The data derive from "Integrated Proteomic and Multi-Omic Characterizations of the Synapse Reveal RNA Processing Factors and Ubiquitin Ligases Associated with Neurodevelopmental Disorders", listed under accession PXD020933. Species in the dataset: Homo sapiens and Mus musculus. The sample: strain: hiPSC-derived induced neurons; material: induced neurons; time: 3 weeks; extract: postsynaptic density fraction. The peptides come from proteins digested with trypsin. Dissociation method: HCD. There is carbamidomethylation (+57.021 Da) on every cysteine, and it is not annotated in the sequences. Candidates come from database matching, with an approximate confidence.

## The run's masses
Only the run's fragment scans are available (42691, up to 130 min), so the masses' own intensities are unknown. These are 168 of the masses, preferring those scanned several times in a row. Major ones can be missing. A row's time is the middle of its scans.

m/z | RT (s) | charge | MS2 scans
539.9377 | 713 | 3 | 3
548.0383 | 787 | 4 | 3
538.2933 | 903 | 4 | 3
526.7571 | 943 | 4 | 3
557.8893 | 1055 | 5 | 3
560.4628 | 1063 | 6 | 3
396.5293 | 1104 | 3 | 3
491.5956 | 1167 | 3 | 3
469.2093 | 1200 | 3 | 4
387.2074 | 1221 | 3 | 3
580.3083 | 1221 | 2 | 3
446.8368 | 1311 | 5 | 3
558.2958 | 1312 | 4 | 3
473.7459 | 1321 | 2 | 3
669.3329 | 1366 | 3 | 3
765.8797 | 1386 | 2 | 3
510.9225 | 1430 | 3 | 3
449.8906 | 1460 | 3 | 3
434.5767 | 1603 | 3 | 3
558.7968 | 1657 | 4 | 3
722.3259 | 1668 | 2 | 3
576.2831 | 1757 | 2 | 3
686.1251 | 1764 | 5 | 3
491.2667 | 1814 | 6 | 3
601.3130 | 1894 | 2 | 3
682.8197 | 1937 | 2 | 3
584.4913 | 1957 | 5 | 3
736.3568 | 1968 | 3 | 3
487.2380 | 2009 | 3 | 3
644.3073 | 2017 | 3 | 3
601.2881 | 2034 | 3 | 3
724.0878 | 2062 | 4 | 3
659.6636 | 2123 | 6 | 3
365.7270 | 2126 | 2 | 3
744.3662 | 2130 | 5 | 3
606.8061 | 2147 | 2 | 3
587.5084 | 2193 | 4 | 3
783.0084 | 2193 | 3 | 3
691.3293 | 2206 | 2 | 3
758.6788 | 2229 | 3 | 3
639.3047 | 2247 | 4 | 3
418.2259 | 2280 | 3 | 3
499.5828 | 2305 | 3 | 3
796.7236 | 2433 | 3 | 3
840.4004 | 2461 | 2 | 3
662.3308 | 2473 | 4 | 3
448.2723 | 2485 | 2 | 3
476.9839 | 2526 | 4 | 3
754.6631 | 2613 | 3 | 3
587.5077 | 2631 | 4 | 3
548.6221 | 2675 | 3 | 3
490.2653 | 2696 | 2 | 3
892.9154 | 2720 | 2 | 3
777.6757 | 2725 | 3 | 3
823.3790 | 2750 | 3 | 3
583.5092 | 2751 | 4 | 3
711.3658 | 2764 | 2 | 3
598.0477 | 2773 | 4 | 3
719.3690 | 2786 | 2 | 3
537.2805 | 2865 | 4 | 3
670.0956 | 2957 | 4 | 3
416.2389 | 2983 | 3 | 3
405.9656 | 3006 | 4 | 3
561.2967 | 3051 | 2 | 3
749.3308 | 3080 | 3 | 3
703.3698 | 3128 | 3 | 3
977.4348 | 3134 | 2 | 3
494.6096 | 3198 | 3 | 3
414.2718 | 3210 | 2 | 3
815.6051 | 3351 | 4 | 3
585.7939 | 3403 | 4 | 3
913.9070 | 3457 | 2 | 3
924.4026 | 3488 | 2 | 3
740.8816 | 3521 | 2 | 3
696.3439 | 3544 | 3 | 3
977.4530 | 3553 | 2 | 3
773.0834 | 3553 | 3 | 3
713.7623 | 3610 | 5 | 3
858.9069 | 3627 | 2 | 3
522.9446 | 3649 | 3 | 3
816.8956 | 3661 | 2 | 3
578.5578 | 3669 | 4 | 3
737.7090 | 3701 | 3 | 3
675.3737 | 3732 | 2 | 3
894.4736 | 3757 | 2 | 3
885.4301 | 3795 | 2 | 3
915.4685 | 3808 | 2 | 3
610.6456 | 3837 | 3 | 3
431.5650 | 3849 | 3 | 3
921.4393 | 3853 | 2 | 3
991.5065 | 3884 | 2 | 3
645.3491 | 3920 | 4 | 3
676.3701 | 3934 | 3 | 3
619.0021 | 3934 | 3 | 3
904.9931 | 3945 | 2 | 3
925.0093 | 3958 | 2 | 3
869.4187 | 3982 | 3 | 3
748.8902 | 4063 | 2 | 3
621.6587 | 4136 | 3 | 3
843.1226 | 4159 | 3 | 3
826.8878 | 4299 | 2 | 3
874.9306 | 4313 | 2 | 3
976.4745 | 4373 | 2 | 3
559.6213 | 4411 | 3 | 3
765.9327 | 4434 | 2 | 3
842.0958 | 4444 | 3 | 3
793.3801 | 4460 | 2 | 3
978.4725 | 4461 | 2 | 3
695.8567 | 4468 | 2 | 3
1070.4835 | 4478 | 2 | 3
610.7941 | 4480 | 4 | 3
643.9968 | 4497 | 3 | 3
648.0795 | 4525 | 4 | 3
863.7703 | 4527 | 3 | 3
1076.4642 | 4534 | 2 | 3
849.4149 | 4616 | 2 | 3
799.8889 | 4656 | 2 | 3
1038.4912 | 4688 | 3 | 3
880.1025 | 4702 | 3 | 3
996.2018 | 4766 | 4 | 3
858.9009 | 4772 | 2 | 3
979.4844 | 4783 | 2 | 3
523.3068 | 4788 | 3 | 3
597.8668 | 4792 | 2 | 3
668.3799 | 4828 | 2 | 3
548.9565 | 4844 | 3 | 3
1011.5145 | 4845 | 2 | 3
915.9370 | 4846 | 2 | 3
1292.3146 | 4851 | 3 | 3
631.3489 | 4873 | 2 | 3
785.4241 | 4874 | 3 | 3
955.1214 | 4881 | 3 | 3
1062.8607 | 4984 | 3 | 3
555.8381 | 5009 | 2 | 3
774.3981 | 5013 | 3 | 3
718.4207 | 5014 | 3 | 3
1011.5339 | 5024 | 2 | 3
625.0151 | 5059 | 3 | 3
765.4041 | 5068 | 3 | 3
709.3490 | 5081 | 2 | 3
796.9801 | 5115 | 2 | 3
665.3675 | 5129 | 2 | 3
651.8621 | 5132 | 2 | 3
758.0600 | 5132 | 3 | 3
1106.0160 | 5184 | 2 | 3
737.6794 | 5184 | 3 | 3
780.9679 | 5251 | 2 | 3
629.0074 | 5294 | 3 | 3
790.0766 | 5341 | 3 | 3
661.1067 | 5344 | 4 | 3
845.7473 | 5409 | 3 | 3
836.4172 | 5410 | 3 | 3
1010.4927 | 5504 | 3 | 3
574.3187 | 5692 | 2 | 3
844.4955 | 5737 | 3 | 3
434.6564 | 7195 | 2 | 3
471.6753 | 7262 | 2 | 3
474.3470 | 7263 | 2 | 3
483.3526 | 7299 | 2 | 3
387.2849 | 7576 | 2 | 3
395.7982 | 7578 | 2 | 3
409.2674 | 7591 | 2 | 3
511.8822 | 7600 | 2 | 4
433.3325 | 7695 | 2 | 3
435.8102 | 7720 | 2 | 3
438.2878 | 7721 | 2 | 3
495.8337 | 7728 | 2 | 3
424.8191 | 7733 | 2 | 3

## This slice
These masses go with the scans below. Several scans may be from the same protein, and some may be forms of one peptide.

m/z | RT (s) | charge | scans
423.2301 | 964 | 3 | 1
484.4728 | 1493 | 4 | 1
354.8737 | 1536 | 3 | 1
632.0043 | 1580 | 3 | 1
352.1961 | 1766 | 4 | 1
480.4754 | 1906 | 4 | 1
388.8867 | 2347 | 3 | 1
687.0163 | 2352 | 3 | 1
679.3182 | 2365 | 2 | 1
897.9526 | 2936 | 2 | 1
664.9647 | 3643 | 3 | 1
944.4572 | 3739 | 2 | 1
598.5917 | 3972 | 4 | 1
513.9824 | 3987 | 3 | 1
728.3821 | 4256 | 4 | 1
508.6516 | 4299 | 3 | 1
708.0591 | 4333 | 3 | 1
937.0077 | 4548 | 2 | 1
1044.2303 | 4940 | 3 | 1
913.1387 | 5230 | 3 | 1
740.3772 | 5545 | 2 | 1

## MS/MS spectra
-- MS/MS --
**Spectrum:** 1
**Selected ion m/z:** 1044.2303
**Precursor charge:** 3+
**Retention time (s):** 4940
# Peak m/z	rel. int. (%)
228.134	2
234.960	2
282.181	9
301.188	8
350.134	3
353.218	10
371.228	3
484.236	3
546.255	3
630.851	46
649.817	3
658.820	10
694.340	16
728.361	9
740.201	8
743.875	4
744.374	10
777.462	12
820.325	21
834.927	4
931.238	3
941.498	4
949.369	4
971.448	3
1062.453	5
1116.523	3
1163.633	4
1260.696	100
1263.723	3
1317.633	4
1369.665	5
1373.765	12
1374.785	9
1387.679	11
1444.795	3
Explained peaks: y_7 (777.462) | y_11 (1163.633) | y_12 +P (1260.696) | y_12²⁺ (630.851) | y_13 +L (1373.765) | y_14 +A (1444.795) | b_4 (371.228) | b_10 (941.498) | b_14 (1387.679) | b_3-H2O (282.181) | b_4-H2O (353.218) | b_14-H2O (1369.665) | int DYA (350.134) | int PDYAV (546.255)
Call: VISAPVSDATPDYAVVTALPPTSTPPTPPLR
Match probability: 90%

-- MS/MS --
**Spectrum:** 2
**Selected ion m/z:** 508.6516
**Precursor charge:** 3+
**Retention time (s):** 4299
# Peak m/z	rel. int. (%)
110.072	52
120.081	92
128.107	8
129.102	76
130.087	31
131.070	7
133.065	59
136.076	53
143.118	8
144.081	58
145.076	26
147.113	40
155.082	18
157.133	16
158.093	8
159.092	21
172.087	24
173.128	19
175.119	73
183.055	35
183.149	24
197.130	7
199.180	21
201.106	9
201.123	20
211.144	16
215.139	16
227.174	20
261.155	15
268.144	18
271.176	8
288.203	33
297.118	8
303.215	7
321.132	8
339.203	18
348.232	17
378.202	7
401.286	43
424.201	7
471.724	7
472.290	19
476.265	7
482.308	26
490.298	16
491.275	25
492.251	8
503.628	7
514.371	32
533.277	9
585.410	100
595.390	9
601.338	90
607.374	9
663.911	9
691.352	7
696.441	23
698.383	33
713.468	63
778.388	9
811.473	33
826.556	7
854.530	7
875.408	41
Explained peaks: y_1 +R (175.119) | y_2 +I (288.203) | y_3 +L (401.286) | y_4 +I (514.371) | y_5 +A (585.410) | y_6 +Q (713.468) | y_7 +L (826.556) | b_4 (472.290) | b_5 +E (601.338) | b_6 +P (698.383) | b_7 +L (811.473) | y_1-NH3 (158.093) | y_2-NH3 (271.176) | y_6-NH3 (696.441) | int PLQ (339.203)
Call: KLMVEPLQAILIR
Match probability: 99%

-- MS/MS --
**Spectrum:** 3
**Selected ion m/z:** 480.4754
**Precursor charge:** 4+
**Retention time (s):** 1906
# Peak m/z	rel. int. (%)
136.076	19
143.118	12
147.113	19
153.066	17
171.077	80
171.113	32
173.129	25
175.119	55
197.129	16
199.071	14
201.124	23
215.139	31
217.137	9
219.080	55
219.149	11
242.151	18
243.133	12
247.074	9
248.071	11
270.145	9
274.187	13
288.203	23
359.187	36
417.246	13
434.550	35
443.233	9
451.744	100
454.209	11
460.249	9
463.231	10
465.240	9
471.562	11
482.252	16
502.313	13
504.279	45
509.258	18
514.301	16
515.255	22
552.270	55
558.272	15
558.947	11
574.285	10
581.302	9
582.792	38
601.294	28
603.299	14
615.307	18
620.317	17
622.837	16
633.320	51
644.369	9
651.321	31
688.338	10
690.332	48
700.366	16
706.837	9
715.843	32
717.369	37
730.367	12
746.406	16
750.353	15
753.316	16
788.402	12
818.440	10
Explained peaks: y_1 +R (175.119) | y_4 +KAQ (502.313) | y_7²⁺ +ERD (451.744) | y_8²⁺ +D (509.258) | y_9²⁺ +F (582.792) | y_10²⁺ +H (651.321) | y_10³⁺ (434.550) | y_11²⁺ +E (715.843) | y_12³⁺ +L (515.255) | y_13³⁺ +E (558.272) | b_2 +DM (247.074) | y_7-NH3²⁺ (443.233) | y_9-NH3²⁺ (574.285) | y_11-H2O²⁺ (706.837) | a_2 (219.080)
Call: DMELEHFDERDKAQR
Match probability: 99%

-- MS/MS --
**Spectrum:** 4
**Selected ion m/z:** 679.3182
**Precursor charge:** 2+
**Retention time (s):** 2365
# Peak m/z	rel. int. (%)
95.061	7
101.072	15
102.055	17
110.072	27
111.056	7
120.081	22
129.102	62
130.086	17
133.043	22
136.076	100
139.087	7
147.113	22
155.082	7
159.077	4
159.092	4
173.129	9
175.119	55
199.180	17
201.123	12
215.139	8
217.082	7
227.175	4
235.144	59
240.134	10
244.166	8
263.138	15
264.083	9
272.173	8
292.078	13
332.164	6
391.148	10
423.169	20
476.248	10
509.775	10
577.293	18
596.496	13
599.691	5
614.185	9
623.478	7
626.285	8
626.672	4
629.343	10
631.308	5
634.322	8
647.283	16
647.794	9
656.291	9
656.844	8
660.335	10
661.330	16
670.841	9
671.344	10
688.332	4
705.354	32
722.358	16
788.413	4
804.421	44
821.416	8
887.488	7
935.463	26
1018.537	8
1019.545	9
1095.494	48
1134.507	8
Explained peaks: y_1 +R (175.119) | y_4 +SVD (476.248) | y_5 +T (577.293) | y_6 +Q (705.354) | y_7 +V (804.421) | y_8 +M (935.463) | y_9 +C (1095.494) | b_2 +YV (263.138) | b_3 +C (423.169) | y_6-NH3 (688.332) | a_2 (235.144) | int CM-CO (264.083) | int CM (292.078) | int VCM (391.148) | imm Q (101.072) | imm C(cam) (133.043) | imm Y (136.076)
Call: YVCMVQTSVDR
Match probability: 99%

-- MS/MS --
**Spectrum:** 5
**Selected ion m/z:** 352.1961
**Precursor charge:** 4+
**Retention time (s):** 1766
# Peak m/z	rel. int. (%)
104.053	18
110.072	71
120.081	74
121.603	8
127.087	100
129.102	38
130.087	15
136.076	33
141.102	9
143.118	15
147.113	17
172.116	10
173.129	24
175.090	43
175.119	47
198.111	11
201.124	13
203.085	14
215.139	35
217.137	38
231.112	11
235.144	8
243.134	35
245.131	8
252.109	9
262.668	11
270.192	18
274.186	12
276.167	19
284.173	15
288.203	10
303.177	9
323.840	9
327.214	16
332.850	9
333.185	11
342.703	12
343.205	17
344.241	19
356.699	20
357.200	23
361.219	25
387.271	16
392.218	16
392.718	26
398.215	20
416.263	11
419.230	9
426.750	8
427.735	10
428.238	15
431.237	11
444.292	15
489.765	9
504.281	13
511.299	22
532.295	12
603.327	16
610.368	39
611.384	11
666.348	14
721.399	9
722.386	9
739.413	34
Explained peaks: none made
Call: no peptide assigned

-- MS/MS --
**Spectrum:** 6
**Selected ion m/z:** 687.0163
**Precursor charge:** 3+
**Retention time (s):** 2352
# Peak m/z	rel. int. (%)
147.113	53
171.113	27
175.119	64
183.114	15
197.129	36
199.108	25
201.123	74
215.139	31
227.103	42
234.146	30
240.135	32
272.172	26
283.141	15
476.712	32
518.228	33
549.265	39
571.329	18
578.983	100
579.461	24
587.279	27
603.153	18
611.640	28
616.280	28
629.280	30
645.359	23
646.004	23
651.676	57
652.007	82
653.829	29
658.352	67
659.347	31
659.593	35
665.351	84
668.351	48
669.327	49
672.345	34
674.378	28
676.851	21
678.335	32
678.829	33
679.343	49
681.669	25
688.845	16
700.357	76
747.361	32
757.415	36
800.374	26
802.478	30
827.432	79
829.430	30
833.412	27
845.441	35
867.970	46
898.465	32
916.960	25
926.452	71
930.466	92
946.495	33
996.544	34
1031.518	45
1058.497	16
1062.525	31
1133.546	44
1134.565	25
Explained peaks: y_1 +K (147.113) | y_2 +S (234.146) | y_7 (549.265) | y_10 +ANV (833.412) | y_11 +P (930.466) | y_12 +T (1031.518) | b_5 (587.279) | b_6 +L (700.357) | b_8 +PE (926.452) | a_8 (898.465)
Call: RTEEALPEVTPANVSGGGGSK isolated at M+3
Match probability: 90%

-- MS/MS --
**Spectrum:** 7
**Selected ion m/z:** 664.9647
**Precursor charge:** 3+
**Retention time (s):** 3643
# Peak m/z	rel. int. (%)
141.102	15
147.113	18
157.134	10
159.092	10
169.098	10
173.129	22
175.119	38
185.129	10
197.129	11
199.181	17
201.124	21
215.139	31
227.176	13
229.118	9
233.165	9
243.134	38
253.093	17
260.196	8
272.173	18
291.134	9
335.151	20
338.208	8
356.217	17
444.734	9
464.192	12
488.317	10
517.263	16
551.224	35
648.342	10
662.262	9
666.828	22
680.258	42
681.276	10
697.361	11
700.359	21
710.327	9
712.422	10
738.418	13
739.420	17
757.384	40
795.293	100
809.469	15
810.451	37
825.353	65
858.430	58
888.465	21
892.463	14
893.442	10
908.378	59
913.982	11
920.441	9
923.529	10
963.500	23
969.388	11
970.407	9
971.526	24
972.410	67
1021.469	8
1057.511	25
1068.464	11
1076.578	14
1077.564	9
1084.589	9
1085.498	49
Explained peaks: y_1 +R (175.119) | y_2 +C (335.151) | y_3 +E (464.192) | y_4 +S (551.224) | y_6 +DE (795.293) | y_7 +L (908.378) | y_8 +L (1021.469) | b_5 (710.327) | b_6 +D (825.353) | b_8 +FL (1085.498) | y_5-H2O (662.262) | a_8 (1057.511)
Call: FRYQDDFLLDESECR
Match probability: 99%

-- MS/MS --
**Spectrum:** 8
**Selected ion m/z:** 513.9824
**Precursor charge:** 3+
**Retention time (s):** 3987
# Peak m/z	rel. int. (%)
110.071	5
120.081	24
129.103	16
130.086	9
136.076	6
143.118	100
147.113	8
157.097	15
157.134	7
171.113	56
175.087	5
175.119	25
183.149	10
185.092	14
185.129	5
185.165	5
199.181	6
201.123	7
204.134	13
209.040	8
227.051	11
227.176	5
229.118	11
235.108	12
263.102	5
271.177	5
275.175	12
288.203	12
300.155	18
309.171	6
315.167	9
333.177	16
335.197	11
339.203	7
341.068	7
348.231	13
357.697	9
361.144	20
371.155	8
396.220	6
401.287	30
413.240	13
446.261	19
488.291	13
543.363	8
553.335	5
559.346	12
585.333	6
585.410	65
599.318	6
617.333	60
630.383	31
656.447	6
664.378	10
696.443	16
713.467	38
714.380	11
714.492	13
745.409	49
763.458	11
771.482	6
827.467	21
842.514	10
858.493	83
Against scan 2, the neutral mass is about 15.99 Da heavier. Recurring here: scan 2's y_1, y_2, y_3, y_5 and y_6. Moved by the same mass: that scan's b_4 to 488.291, b_5 to 617.333, b_6 to 714.380, b_7 to 827.467.
Explained peaks: y_1 +R (175.119) | y_2 +I (288.203) | y_3 +L (401.287) | y_5 +AI (585.410) | y_6 +Q (713.467) | b_4 (488.291) | b_5 +E (617.333) | b_5²⁺ (309.171) | b_6 +P (714.380) | b_6²⁺ (357.697) | b_7 +L (827.467) | y_2-NH3 (271.177) | y_6-NH3 (696.443) | b_5-CH4SO (553.335) | b_5-H2O (599.318) | int PLQ (339.203)
Call: KLM[Oxidation]VEPLQAILIR
Match probability: 99%
Likely co-fragmented peptide: AVLDALLEGK, charge 2, m/z 514.80; its peaks: y_1 (147.113) | b_2 (171.113) | y_2 (204.134) | y_3 (333.177) | y_4 (446.261) | y_5 (559.346) | y_6 (630.383) | y_7 (745.409) | y_8 (858.493)

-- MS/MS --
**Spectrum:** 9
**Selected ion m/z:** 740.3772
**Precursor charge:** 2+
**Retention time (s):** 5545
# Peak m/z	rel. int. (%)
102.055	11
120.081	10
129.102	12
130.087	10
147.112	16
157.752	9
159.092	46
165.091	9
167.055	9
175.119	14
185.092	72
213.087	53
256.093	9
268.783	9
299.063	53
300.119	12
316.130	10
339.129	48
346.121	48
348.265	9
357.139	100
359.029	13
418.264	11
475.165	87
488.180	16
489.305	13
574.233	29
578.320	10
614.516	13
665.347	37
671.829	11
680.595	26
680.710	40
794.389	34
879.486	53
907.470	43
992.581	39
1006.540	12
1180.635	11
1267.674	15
Explained peaks: y_1 +K (147.112) | y_4 +SAI (418.264) | y_5 +A (489.305) | y_8 +YNL (879.486) | y_9 +L (992.581) | y_11 +GM (1180.635) | y_12 +S (1267.674) | b_2 +[Delta:H(2)C(2)]-DA (213.087) | b_3 +S (300.119) | b_4 +G (357.139) | b_5 +M (488.180) | y_1-H2O (129.102) | y_1-NH3 (130.087) | b_4-H2O (339.129) | a_2 (185.092)
Call: [Delta:H(2)C(2)]-DASGMLYNLASAIK
Match probability: 85%

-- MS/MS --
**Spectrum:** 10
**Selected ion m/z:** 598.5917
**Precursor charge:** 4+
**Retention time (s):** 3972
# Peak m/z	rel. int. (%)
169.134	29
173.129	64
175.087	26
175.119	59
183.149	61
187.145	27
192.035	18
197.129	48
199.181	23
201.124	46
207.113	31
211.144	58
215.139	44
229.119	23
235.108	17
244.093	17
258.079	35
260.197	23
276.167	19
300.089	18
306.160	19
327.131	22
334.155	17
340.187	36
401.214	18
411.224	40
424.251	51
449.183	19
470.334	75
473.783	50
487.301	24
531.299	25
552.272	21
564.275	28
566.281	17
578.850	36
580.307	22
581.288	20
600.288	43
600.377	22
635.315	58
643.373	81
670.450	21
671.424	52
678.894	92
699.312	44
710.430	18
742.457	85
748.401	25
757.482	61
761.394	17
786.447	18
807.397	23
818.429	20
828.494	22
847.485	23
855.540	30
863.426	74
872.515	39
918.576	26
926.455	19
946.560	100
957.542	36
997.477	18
Explained peaks: y_2 +IK (260.197) | y_3²⁺ +L (187.145) | y_4 +P (470.334) | y_6 +SL (670.450) | y_7 +S (757.482) | y_8 +D (872.515) | b_6 (710.430) | b_7 +H (847.485) | b_7²⁺ (424.251) | b_8 +V (946.560) | b_8²⁺ (473.783) | b_10²⁺ +PL (578.850) | b_11²⁺ +E (643.373) | b_12²⁺ +A (678.894) | int PLE (340.187) | int PLEA (411.224)
Call: LRNQVVHVPLEAYDSSLPLIK
Match probability: 99%

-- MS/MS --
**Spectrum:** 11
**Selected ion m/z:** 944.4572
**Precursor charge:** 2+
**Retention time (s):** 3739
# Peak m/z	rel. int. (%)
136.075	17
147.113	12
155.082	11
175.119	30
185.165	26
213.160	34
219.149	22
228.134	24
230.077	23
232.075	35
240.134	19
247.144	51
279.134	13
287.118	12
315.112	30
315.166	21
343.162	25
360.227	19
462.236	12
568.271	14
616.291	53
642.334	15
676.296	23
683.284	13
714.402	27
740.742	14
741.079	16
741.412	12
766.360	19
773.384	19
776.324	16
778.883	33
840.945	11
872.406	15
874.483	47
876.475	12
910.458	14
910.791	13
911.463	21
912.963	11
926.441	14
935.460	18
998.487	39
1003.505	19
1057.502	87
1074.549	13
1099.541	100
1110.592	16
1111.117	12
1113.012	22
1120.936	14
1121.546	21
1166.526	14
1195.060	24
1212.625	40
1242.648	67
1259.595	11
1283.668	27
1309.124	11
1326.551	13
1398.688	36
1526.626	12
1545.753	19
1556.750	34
Explained peaks: y_1 +R (175.119) | y_4 +YTE (568.271) | y_7 +TNK (911.463) | y_8 +S (998.487) | y_9 +T (1099.541) | y_10 +I (1212.625) | y_11 +A (1283.668) | y_11²⁺ (642.334) | y_12 +D (1398.688) | y_13 +F (1545.753) | y_13²⁺ (773.384) | b_3 +GGD (230.077) | b_4 +L (343.162) | b_7 +FDA (676.296) | b_9-H2O (872.406) | a_4 (315.166) | parent-H2O²⁺ (935.460) | imm Y (136.075)
Call: GGDLFDAITSTNKYTER
Match probability: 99%

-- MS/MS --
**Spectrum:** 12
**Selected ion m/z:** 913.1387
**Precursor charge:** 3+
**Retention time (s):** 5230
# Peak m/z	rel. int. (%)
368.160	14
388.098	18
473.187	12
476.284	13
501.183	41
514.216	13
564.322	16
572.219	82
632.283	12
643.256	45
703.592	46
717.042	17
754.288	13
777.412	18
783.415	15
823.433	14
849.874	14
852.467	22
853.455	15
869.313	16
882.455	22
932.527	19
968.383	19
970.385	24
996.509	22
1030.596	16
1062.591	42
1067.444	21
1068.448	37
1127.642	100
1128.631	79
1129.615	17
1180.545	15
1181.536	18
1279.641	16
Explained peaks: y_9 (1030.596) | y_10 +P (1127.642) | y_10²⁺ (564.322) | b_5 (476.284) | b_9 (932.527) | b_12 +SME (1279.641)
Call: APPPLPPVYSMETETPTAEDIQLLK
Match probability: 60%

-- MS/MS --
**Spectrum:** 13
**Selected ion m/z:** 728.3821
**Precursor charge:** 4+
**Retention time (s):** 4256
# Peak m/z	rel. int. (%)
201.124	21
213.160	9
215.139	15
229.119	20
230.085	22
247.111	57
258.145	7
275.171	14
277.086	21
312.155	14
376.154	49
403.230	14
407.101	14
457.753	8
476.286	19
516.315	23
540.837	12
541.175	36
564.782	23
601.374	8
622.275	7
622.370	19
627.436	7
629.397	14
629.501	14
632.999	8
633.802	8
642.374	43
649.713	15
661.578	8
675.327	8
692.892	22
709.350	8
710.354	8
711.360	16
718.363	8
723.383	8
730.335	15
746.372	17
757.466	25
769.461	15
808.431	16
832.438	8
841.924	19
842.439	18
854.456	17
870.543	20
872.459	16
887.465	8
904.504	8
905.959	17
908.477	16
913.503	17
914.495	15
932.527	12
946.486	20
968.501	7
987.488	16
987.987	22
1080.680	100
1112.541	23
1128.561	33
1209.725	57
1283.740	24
Explained peaks: y_11 (1283.740) | y_11²⁺ (642.374) | y_12²⁺ +T (692.892) | y_15²⁺ +ETE (872.459) | b_5 (476.286) | b_8 +PPV (769.461) | b_9 +Y (932.527)
Call: APPPLPPVYSM[Oxidation]ETETPTAEDIQLLKR isolated at M+1
Match probability: 60%

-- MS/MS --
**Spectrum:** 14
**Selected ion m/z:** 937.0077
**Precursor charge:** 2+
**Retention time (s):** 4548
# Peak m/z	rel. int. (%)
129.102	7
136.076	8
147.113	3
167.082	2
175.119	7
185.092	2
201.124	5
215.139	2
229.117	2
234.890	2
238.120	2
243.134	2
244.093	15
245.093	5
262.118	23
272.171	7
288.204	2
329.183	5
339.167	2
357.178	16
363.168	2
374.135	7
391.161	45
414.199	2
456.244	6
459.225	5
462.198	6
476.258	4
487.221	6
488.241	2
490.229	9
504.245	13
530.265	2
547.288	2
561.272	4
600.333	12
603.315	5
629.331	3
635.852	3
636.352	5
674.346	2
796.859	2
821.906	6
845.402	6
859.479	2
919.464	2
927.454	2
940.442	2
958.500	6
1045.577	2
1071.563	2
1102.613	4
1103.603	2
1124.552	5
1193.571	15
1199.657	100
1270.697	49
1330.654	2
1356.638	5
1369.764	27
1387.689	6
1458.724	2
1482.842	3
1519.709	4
Explained peaks: y_1 +R (175.119) | y_2 +L (288.204) | y_7 (859.479) | y_9 +SV (1045.577) | y_10 +G (1102.613) | y_11 +P (1199.657) | y_11²⁺ (600.333) | y_12 +A (1270.697) | y_12²⁺ (635.852) | y_13 +V (1369.764) | y_14 +I (1482.842) | b_2 +FN (262.118) | b_3 +E (391.161) | b_4 +I (504.245) | b_5 +V (603.315) | b_6 +A (674.346) | b_2-NH3 (245.093) | b_3-NH3 (374.135) | b_4-NH3 (487.221) | a_3 (363.168) | int EI-CO (215.139) | int EI (243.134) | int NE (244.093) | int NEI-H2O (339.167) | int NEI (357.178) | int NEIV (456.244)
Call: FNEIVAPGSVQCLAVLR
Match probability: 99%

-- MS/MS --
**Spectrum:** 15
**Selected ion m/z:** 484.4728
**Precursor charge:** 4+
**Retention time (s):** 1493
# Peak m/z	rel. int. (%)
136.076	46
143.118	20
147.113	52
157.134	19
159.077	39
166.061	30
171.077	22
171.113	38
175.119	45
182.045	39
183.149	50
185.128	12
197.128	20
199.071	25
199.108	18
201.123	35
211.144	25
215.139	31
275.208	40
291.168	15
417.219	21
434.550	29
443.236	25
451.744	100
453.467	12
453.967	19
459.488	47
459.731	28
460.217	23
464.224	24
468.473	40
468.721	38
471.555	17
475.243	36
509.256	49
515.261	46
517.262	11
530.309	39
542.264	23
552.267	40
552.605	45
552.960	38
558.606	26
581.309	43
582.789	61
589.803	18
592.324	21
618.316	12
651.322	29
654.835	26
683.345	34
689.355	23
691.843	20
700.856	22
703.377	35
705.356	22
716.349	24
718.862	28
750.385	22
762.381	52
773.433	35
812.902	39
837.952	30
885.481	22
Compared with scan 3, the neutral mass is about 15.99 Da heavier. Recurring here: that scan's y_1, y_7²⁺, y_8²⁺, y_9²⁺, y_10²⁺, y_10³⁺ and y_12³⁺.
Explained peaks: y_1 +R (175.119) | y_6 (773.433) | y_7²⁺ +E (451.744) | y_8²⁺ +D (509.256) | y_9²⁺ +F (582.789) | y_10²⁺ +H (651.322) | y_10³⁺ (434.550) | y_12³⁺ +LE (515.261) | y_7-NH3²⁺ (443.236) | b_2-CH4SO (199.071) | parent-CH4SO⁴⁺ (468.473) | parent-CH4SO⁴⁺ isotope (468.721)
Call: DM[Oxidation]ELEHFDERDKAQR
Match probability: 99%

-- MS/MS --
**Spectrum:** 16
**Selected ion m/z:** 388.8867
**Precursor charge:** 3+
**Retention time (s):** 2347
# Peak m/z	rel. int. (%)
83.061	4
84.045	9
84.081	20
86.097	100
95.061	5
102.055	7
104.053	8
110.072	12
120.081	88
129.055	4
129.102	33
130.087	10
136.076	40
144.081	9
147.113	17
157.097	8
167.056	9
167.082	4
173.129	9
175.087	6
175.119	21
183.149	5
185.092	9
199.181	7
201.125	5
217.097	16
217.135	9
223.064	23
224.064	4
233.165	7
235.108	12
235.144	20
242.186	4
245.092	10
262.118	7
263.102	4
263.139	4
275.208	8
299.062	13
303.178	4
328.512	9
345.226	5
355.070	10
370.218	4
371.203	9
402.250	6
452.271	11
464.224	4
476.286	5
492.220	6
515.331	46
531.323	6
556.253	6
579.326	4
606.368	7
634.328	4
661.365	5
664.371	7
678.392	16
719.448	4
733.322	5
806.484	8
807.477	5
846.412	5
Explained peaks: y_1 +K (147.113) | y_2 +K (275.208) | y_5 +SMI (606.368) | y_6 +I (719.448) | y_7 +S (806.484) | y_8²⁺ +P (452.271) | b_2 +FN (262.118) | y_1-H2O (129.102) | y_1-NH3 (130.087) | b_2-NH3 (245.092) | imm K-NH3 (84.081) | imm L/I (86.097) | imm M (104.053) | imm F (120.081)
Call: FNPSISMIKK
Match probability: 99%

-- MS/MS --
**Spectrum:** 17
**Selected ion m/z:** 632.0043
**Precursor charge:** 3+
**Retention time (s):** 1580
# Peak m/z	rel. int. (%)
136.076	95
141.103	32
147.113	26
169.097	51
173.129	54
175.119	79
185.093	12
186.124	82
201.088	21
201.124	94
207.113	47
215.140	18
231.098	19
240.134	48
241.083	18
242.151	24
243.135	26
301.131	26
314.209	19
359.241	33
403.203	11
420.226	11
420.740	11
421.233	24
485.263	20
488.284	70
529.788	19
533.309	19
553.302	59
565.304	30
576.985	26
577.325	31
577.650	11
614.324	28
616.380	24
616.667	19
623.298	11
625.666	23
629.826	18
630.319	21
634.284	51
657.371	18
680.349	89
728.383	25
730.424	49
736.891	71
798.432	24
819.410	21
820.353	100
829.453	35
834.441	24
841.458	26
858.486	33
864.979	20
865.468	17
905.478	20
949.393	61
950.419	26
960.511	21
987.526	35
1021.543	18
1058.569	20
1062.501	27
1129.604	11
Explained peaks: none made
Call: no confident match

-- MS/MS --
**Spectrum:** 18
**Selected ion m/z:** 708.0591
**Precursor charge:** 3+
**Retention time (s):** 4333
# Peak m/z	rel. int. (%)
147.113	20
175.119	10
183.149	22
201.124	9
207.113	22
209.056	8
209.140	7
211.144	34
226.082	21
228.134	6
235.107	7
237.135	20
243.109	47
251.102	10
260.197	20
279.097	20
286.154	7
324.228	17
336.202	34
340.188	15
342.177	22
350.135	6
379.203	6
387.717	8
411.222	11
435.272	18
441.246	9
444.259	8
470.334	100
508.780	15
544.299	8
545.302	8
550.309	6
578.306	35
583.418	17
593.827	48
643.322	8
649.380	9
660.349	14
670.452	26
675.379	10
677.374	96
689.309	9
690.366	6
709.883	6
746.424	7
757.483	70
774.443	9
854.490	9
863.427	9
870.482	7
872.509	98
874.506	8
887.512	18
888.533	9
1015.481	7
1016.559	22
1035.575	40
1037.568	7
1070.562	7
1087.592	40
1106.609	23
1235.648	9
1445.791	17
Against scan 10, this peptide measures about 269.18 Da lighter. Shared peaks include that scan's y_2, y_4, y_6, y_7 and y_8. Shifted by that mass, divided by the ion's charge: scan 10's b_6 to 441.246 (b_4 here), b_7 to 578.306 (b_5 here), b_8 to 677.374 (b_6 here), b_10²⁺ to 444.259 (b_8²⁺ here), b_11²⁺ to 508.780 (b_9²⁺ here).
Explained peaks: y_1 +K (147.113) | y_2 +I (260.197) | y_4 +PL (470.334) | y_5 +L (583.418) | y_6 +S (670.452) | y_7 +S (757.483) | y_8 +D (872.509) | y_9 +Y (1035.575) | y_10 +A (1106.609) | y_11 +E (1235.648) | y_13 +PL (1445.791) | b_2 +NQ (243.109) | b_3 +V (342.177) | b_4 +V (441.246) | b_5 +H (578.306) | b_6 +V (677.374) | b_7²⁺ +P (387.717) | b_8 +L (887.512) | b_8²⁺ (444.259) | b_9 +E (1016.559) | b_9²⁺ (508.780) | b_10 +A (1087.592) | b_10²⁺ (544.299) | b_2-NH3 (226.082) | b_6-NH3 (660.349) | b_7-NH3²⁺ (379.203) | b_8-NH3 (870.482) | b_10-NH3 (1070.562) | a_5 (550.309) | a_6 (649.380) | int PL-CO (183.149) | int SL (201.124) | int AY-CO (207.113) | int VH-CO (209.140) | int PL (211.144) | int QV (228.134) | int AY (235.107) | int VH (237.135) | int YD-CO (251.102) | int YD (279.097) | int LPL (324.228) | int VVH (336.202) | int PLE (340.188) | int AYD (350.135) | int PLEA (411.222) | int VVHV (435.272)
Call: NQVVHVPLEAYDSSLPLIK
Match probability: 99%

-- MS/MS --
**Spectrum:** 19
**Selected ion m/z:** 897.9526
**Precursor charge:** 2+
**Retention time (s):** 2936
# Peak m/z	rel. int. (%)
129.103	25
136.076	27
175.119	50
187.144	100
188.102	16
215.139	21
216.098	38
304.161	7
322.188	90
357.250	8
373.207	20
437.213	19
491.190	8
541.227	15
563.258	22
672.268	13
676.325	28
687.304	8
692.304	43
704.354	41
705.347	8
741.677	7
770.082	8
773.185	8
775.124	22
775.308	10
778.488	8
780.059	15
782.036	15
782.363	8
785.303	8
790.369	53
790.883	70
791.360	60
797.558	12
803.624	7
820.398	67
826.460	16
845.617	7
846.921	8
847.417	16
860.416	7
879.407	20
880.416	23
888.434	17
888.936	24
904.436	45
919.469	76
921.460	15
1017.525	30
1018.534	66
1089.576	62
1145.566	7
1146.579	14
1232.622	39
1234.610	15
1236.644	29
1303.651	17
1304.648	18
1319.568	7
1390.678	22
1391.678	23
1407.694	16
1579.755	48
Explained peaks: y_1 +R (175.119) | y_2 +E (304.161) | y_4 +CV (563.258) | y_5 +E (692.304) | y_6 +K (820.398) | y_7 +V (919.469) | y_8 +V (1018.534) | y_9 +A (1089.576) | y_10 +F (1236.644) | y_12 +GN (1407.694) | y_12²⁺ (704.354) | y_14 +GD (1579.755) | y_14²⁺ (790.369) | y_15²⁺ +I (846.921) | b_2 +TI (215.139) | b_13 (1391.678) | y_12-NH3 (1390.678) | b_6-NH3 (541.227) | b_7-H2O (687.304) | a_2 (187.144) | parent-H2O²⁺ (888.434) | parent-NH3²⁺ (888.936) | y_15²⁺ isotope (847.417)
Call: TIGDGNFAVVKECVER isolated at M+1
Match probability: 99%

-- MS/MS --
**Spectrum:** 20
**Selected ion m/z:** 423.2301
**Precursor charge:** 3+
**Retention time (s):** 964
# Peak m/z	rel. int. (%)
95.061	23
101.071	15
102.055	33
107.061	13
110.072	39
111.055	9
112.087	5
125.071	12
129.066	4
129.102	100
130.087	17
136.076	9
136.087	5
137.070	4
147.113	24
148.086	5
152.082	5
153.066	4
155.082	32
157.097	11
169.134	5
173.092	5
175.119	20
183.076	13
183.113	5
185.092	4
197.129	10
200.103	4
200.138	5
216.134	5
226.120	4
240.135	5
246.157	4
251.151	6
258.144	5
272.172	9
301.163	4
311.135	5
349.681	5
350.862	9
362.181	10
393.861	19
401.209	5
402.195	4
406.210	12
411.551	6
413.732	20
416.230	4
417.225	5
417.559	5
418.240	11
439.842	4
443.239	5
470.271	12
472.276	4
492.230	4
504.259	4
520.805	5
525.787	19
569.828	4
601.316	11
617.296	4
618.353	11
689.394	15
Explained peaks: y_1 +K (147.113) | y_3 +DR (418.240) | y_5 +SL (618.353) | y_6 +A (689.394) | y_7²⁺ +H (413.732) | y_8²⁺ +L (470.271) | y_1-H2O (129.102) | y_1-NH3 (130.087) | y_3-NH3 (401.209) | y_9-NH3²⁺ (525.787) | b_2-H2O (183.076) | b_3-H2O (311.135) | a_1 (102.055) | a_2 (173.092) | parent-H2O³⁺ (417.225) | parent-NH3³⁺ (417.559) | imm Q (101.071) | imm H (110.072) | imm R-NH3 (112.087)
Call: EAQLHASLDRK
Match probability: 99%

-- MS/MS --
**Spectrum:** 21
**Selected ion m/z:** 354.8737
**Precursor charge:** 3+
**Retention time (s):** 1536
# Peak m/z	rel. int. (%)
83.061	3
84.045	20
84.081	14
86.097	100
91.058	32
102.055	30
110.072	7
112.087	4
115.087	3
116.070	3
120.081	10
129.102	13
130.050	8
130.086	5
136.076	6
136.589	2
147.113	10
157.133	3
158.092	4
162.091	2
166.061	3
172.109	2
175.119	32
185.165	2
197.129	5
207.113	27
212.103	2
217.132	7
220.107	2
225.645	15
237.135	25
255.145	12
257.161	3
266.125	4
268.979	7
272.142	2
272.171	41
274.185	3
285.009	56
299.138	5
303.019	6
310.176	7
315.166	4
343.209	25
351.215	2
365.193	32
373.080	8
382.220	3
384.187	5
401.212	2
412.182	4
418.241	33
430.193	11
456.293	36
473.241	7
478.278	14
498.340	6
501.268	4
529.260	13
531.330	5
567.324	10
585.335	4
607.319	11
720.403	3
Explained peaks: y_1 +R (175.119) | y_2 +P (272.171) | y_2²⁺ (136.589) | y_3 +A (343.209) | y_3²⁺ (172.109) | y_4 +L (456.293) | y_5 +E (585.335) | b_2 +VH (237.135) | b_3 +Q (365.193) | b_4 +I (478.278) | b_5 +E (607.319) | b_6 +L (720.403) | y_1-NH3 (158.092) | y_2-NH3 (255.145) | y_5-H2O (567.324) | int HQ (266.125) | imm E-H2O (84.045) | imm L/I (86.097) | imm E (102.055) | imm H (110.072) | imm R-NH3 (112.087)
Call: VHQIELAPR
Match probability: 99%
Likely co-fragmented peptide: KGEDVLGSVR, charge 3, m/z 353.86; its peaks: y_2 (274.185) | b_3 (315.166) | y_4 (418.241) | b_4 (430.193) | b_5 (529.260)

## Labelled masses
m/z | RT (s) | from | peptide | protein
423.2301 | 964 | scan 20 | EAQLHASLDRK | CCDC177
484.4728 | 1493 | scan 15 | DM[Oxidation]ELEHFDERDKAQR | DCLK1
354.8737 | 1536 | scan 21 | VHQIELAPR | CDC42BPB
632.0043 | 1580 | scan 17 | no label | -
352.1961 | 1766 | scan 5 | no label | -
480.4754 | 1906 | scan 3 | DMELEHFDERDKAQR | DCLK1
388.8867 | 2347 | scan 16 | FNPSISMIKK | CUL2
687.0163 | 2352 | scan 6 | RTEEALPEVTPANVSGGGGSK isolated at M+3 | CNTN4
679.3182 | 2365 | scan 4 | YVCMVQTSVDR | CNTN4
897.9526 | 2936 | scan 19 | TIGDGNFAVVKECVER isolated at M+1 | DCLK1
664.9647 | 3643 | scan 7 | FRYQDDFLLDESECR | DCLK1
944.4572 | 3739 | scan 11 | GGDLFDAITSTNKYTER | DCLK1
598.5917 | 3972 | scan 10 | LRNQVVHVPLEAYDSSLPLIK | CDC42BPB
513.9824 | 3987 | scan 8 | KLM[Oxidation]VEPLQAILIR | CUL2
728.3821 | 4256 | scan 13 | APPPLPPVYSM[Oxidation]ETETPTAEDIQLLKR isolated at M+1 (uncertain) | PPP2R5D, if the peptide is right
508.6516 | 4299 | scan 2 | KLMVEPLQAILIR | CUL2
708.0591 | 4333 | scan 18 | NQVVHVPLEAYDSSLPLIK | CDC42BPB
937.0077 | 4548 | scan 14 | FNEIVAPGSVQCLAVLR | CDC42BPB
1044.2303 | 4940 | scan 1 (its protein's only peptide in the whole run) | VISAPVSDATPDYAVVTALPPTSTPPTPPLR | Enah (rests on one peptide)
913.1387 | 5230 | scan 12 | APPPLPPVYSMETETPTAEDIQLLK (uncertain) | PPP2R5D, if the peptide is right
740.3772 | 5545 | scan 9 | [Delta:H(2)C(2)]-DASGMLYNLASAIK | DCLK1

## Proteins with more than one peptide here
- Scans 2, 8 and 16: 2 peptides of Cullin-2 (CUL2, Q13617). These scans cover residues 149-161 and 711-720 of its 745 residues.
- Scans 3, 7, 9, 11, 15 and 19: 5 peptides of Serine/threonine-protein kinase DCLK1 (DCLK1, O15075). These scans cover residues 6-20, 263-277, 395-410 and 470-500 of its 740 residues.
- Scans 4 and 6: 2 peptides of Contactin-4 (CNTN4, Q8IWV2). These scans cover residues 574-584 and 693-713 of its 1026 residues.
- Scans 10, 14, 18 and 21: 4 peptides of Serine/threonine-protein kinase MRCK beta (CDC42BPB, Q9Y5S2). These scans cover residues 1221-1241, 1281-1289 and 1367-1383 of its 1711 residues.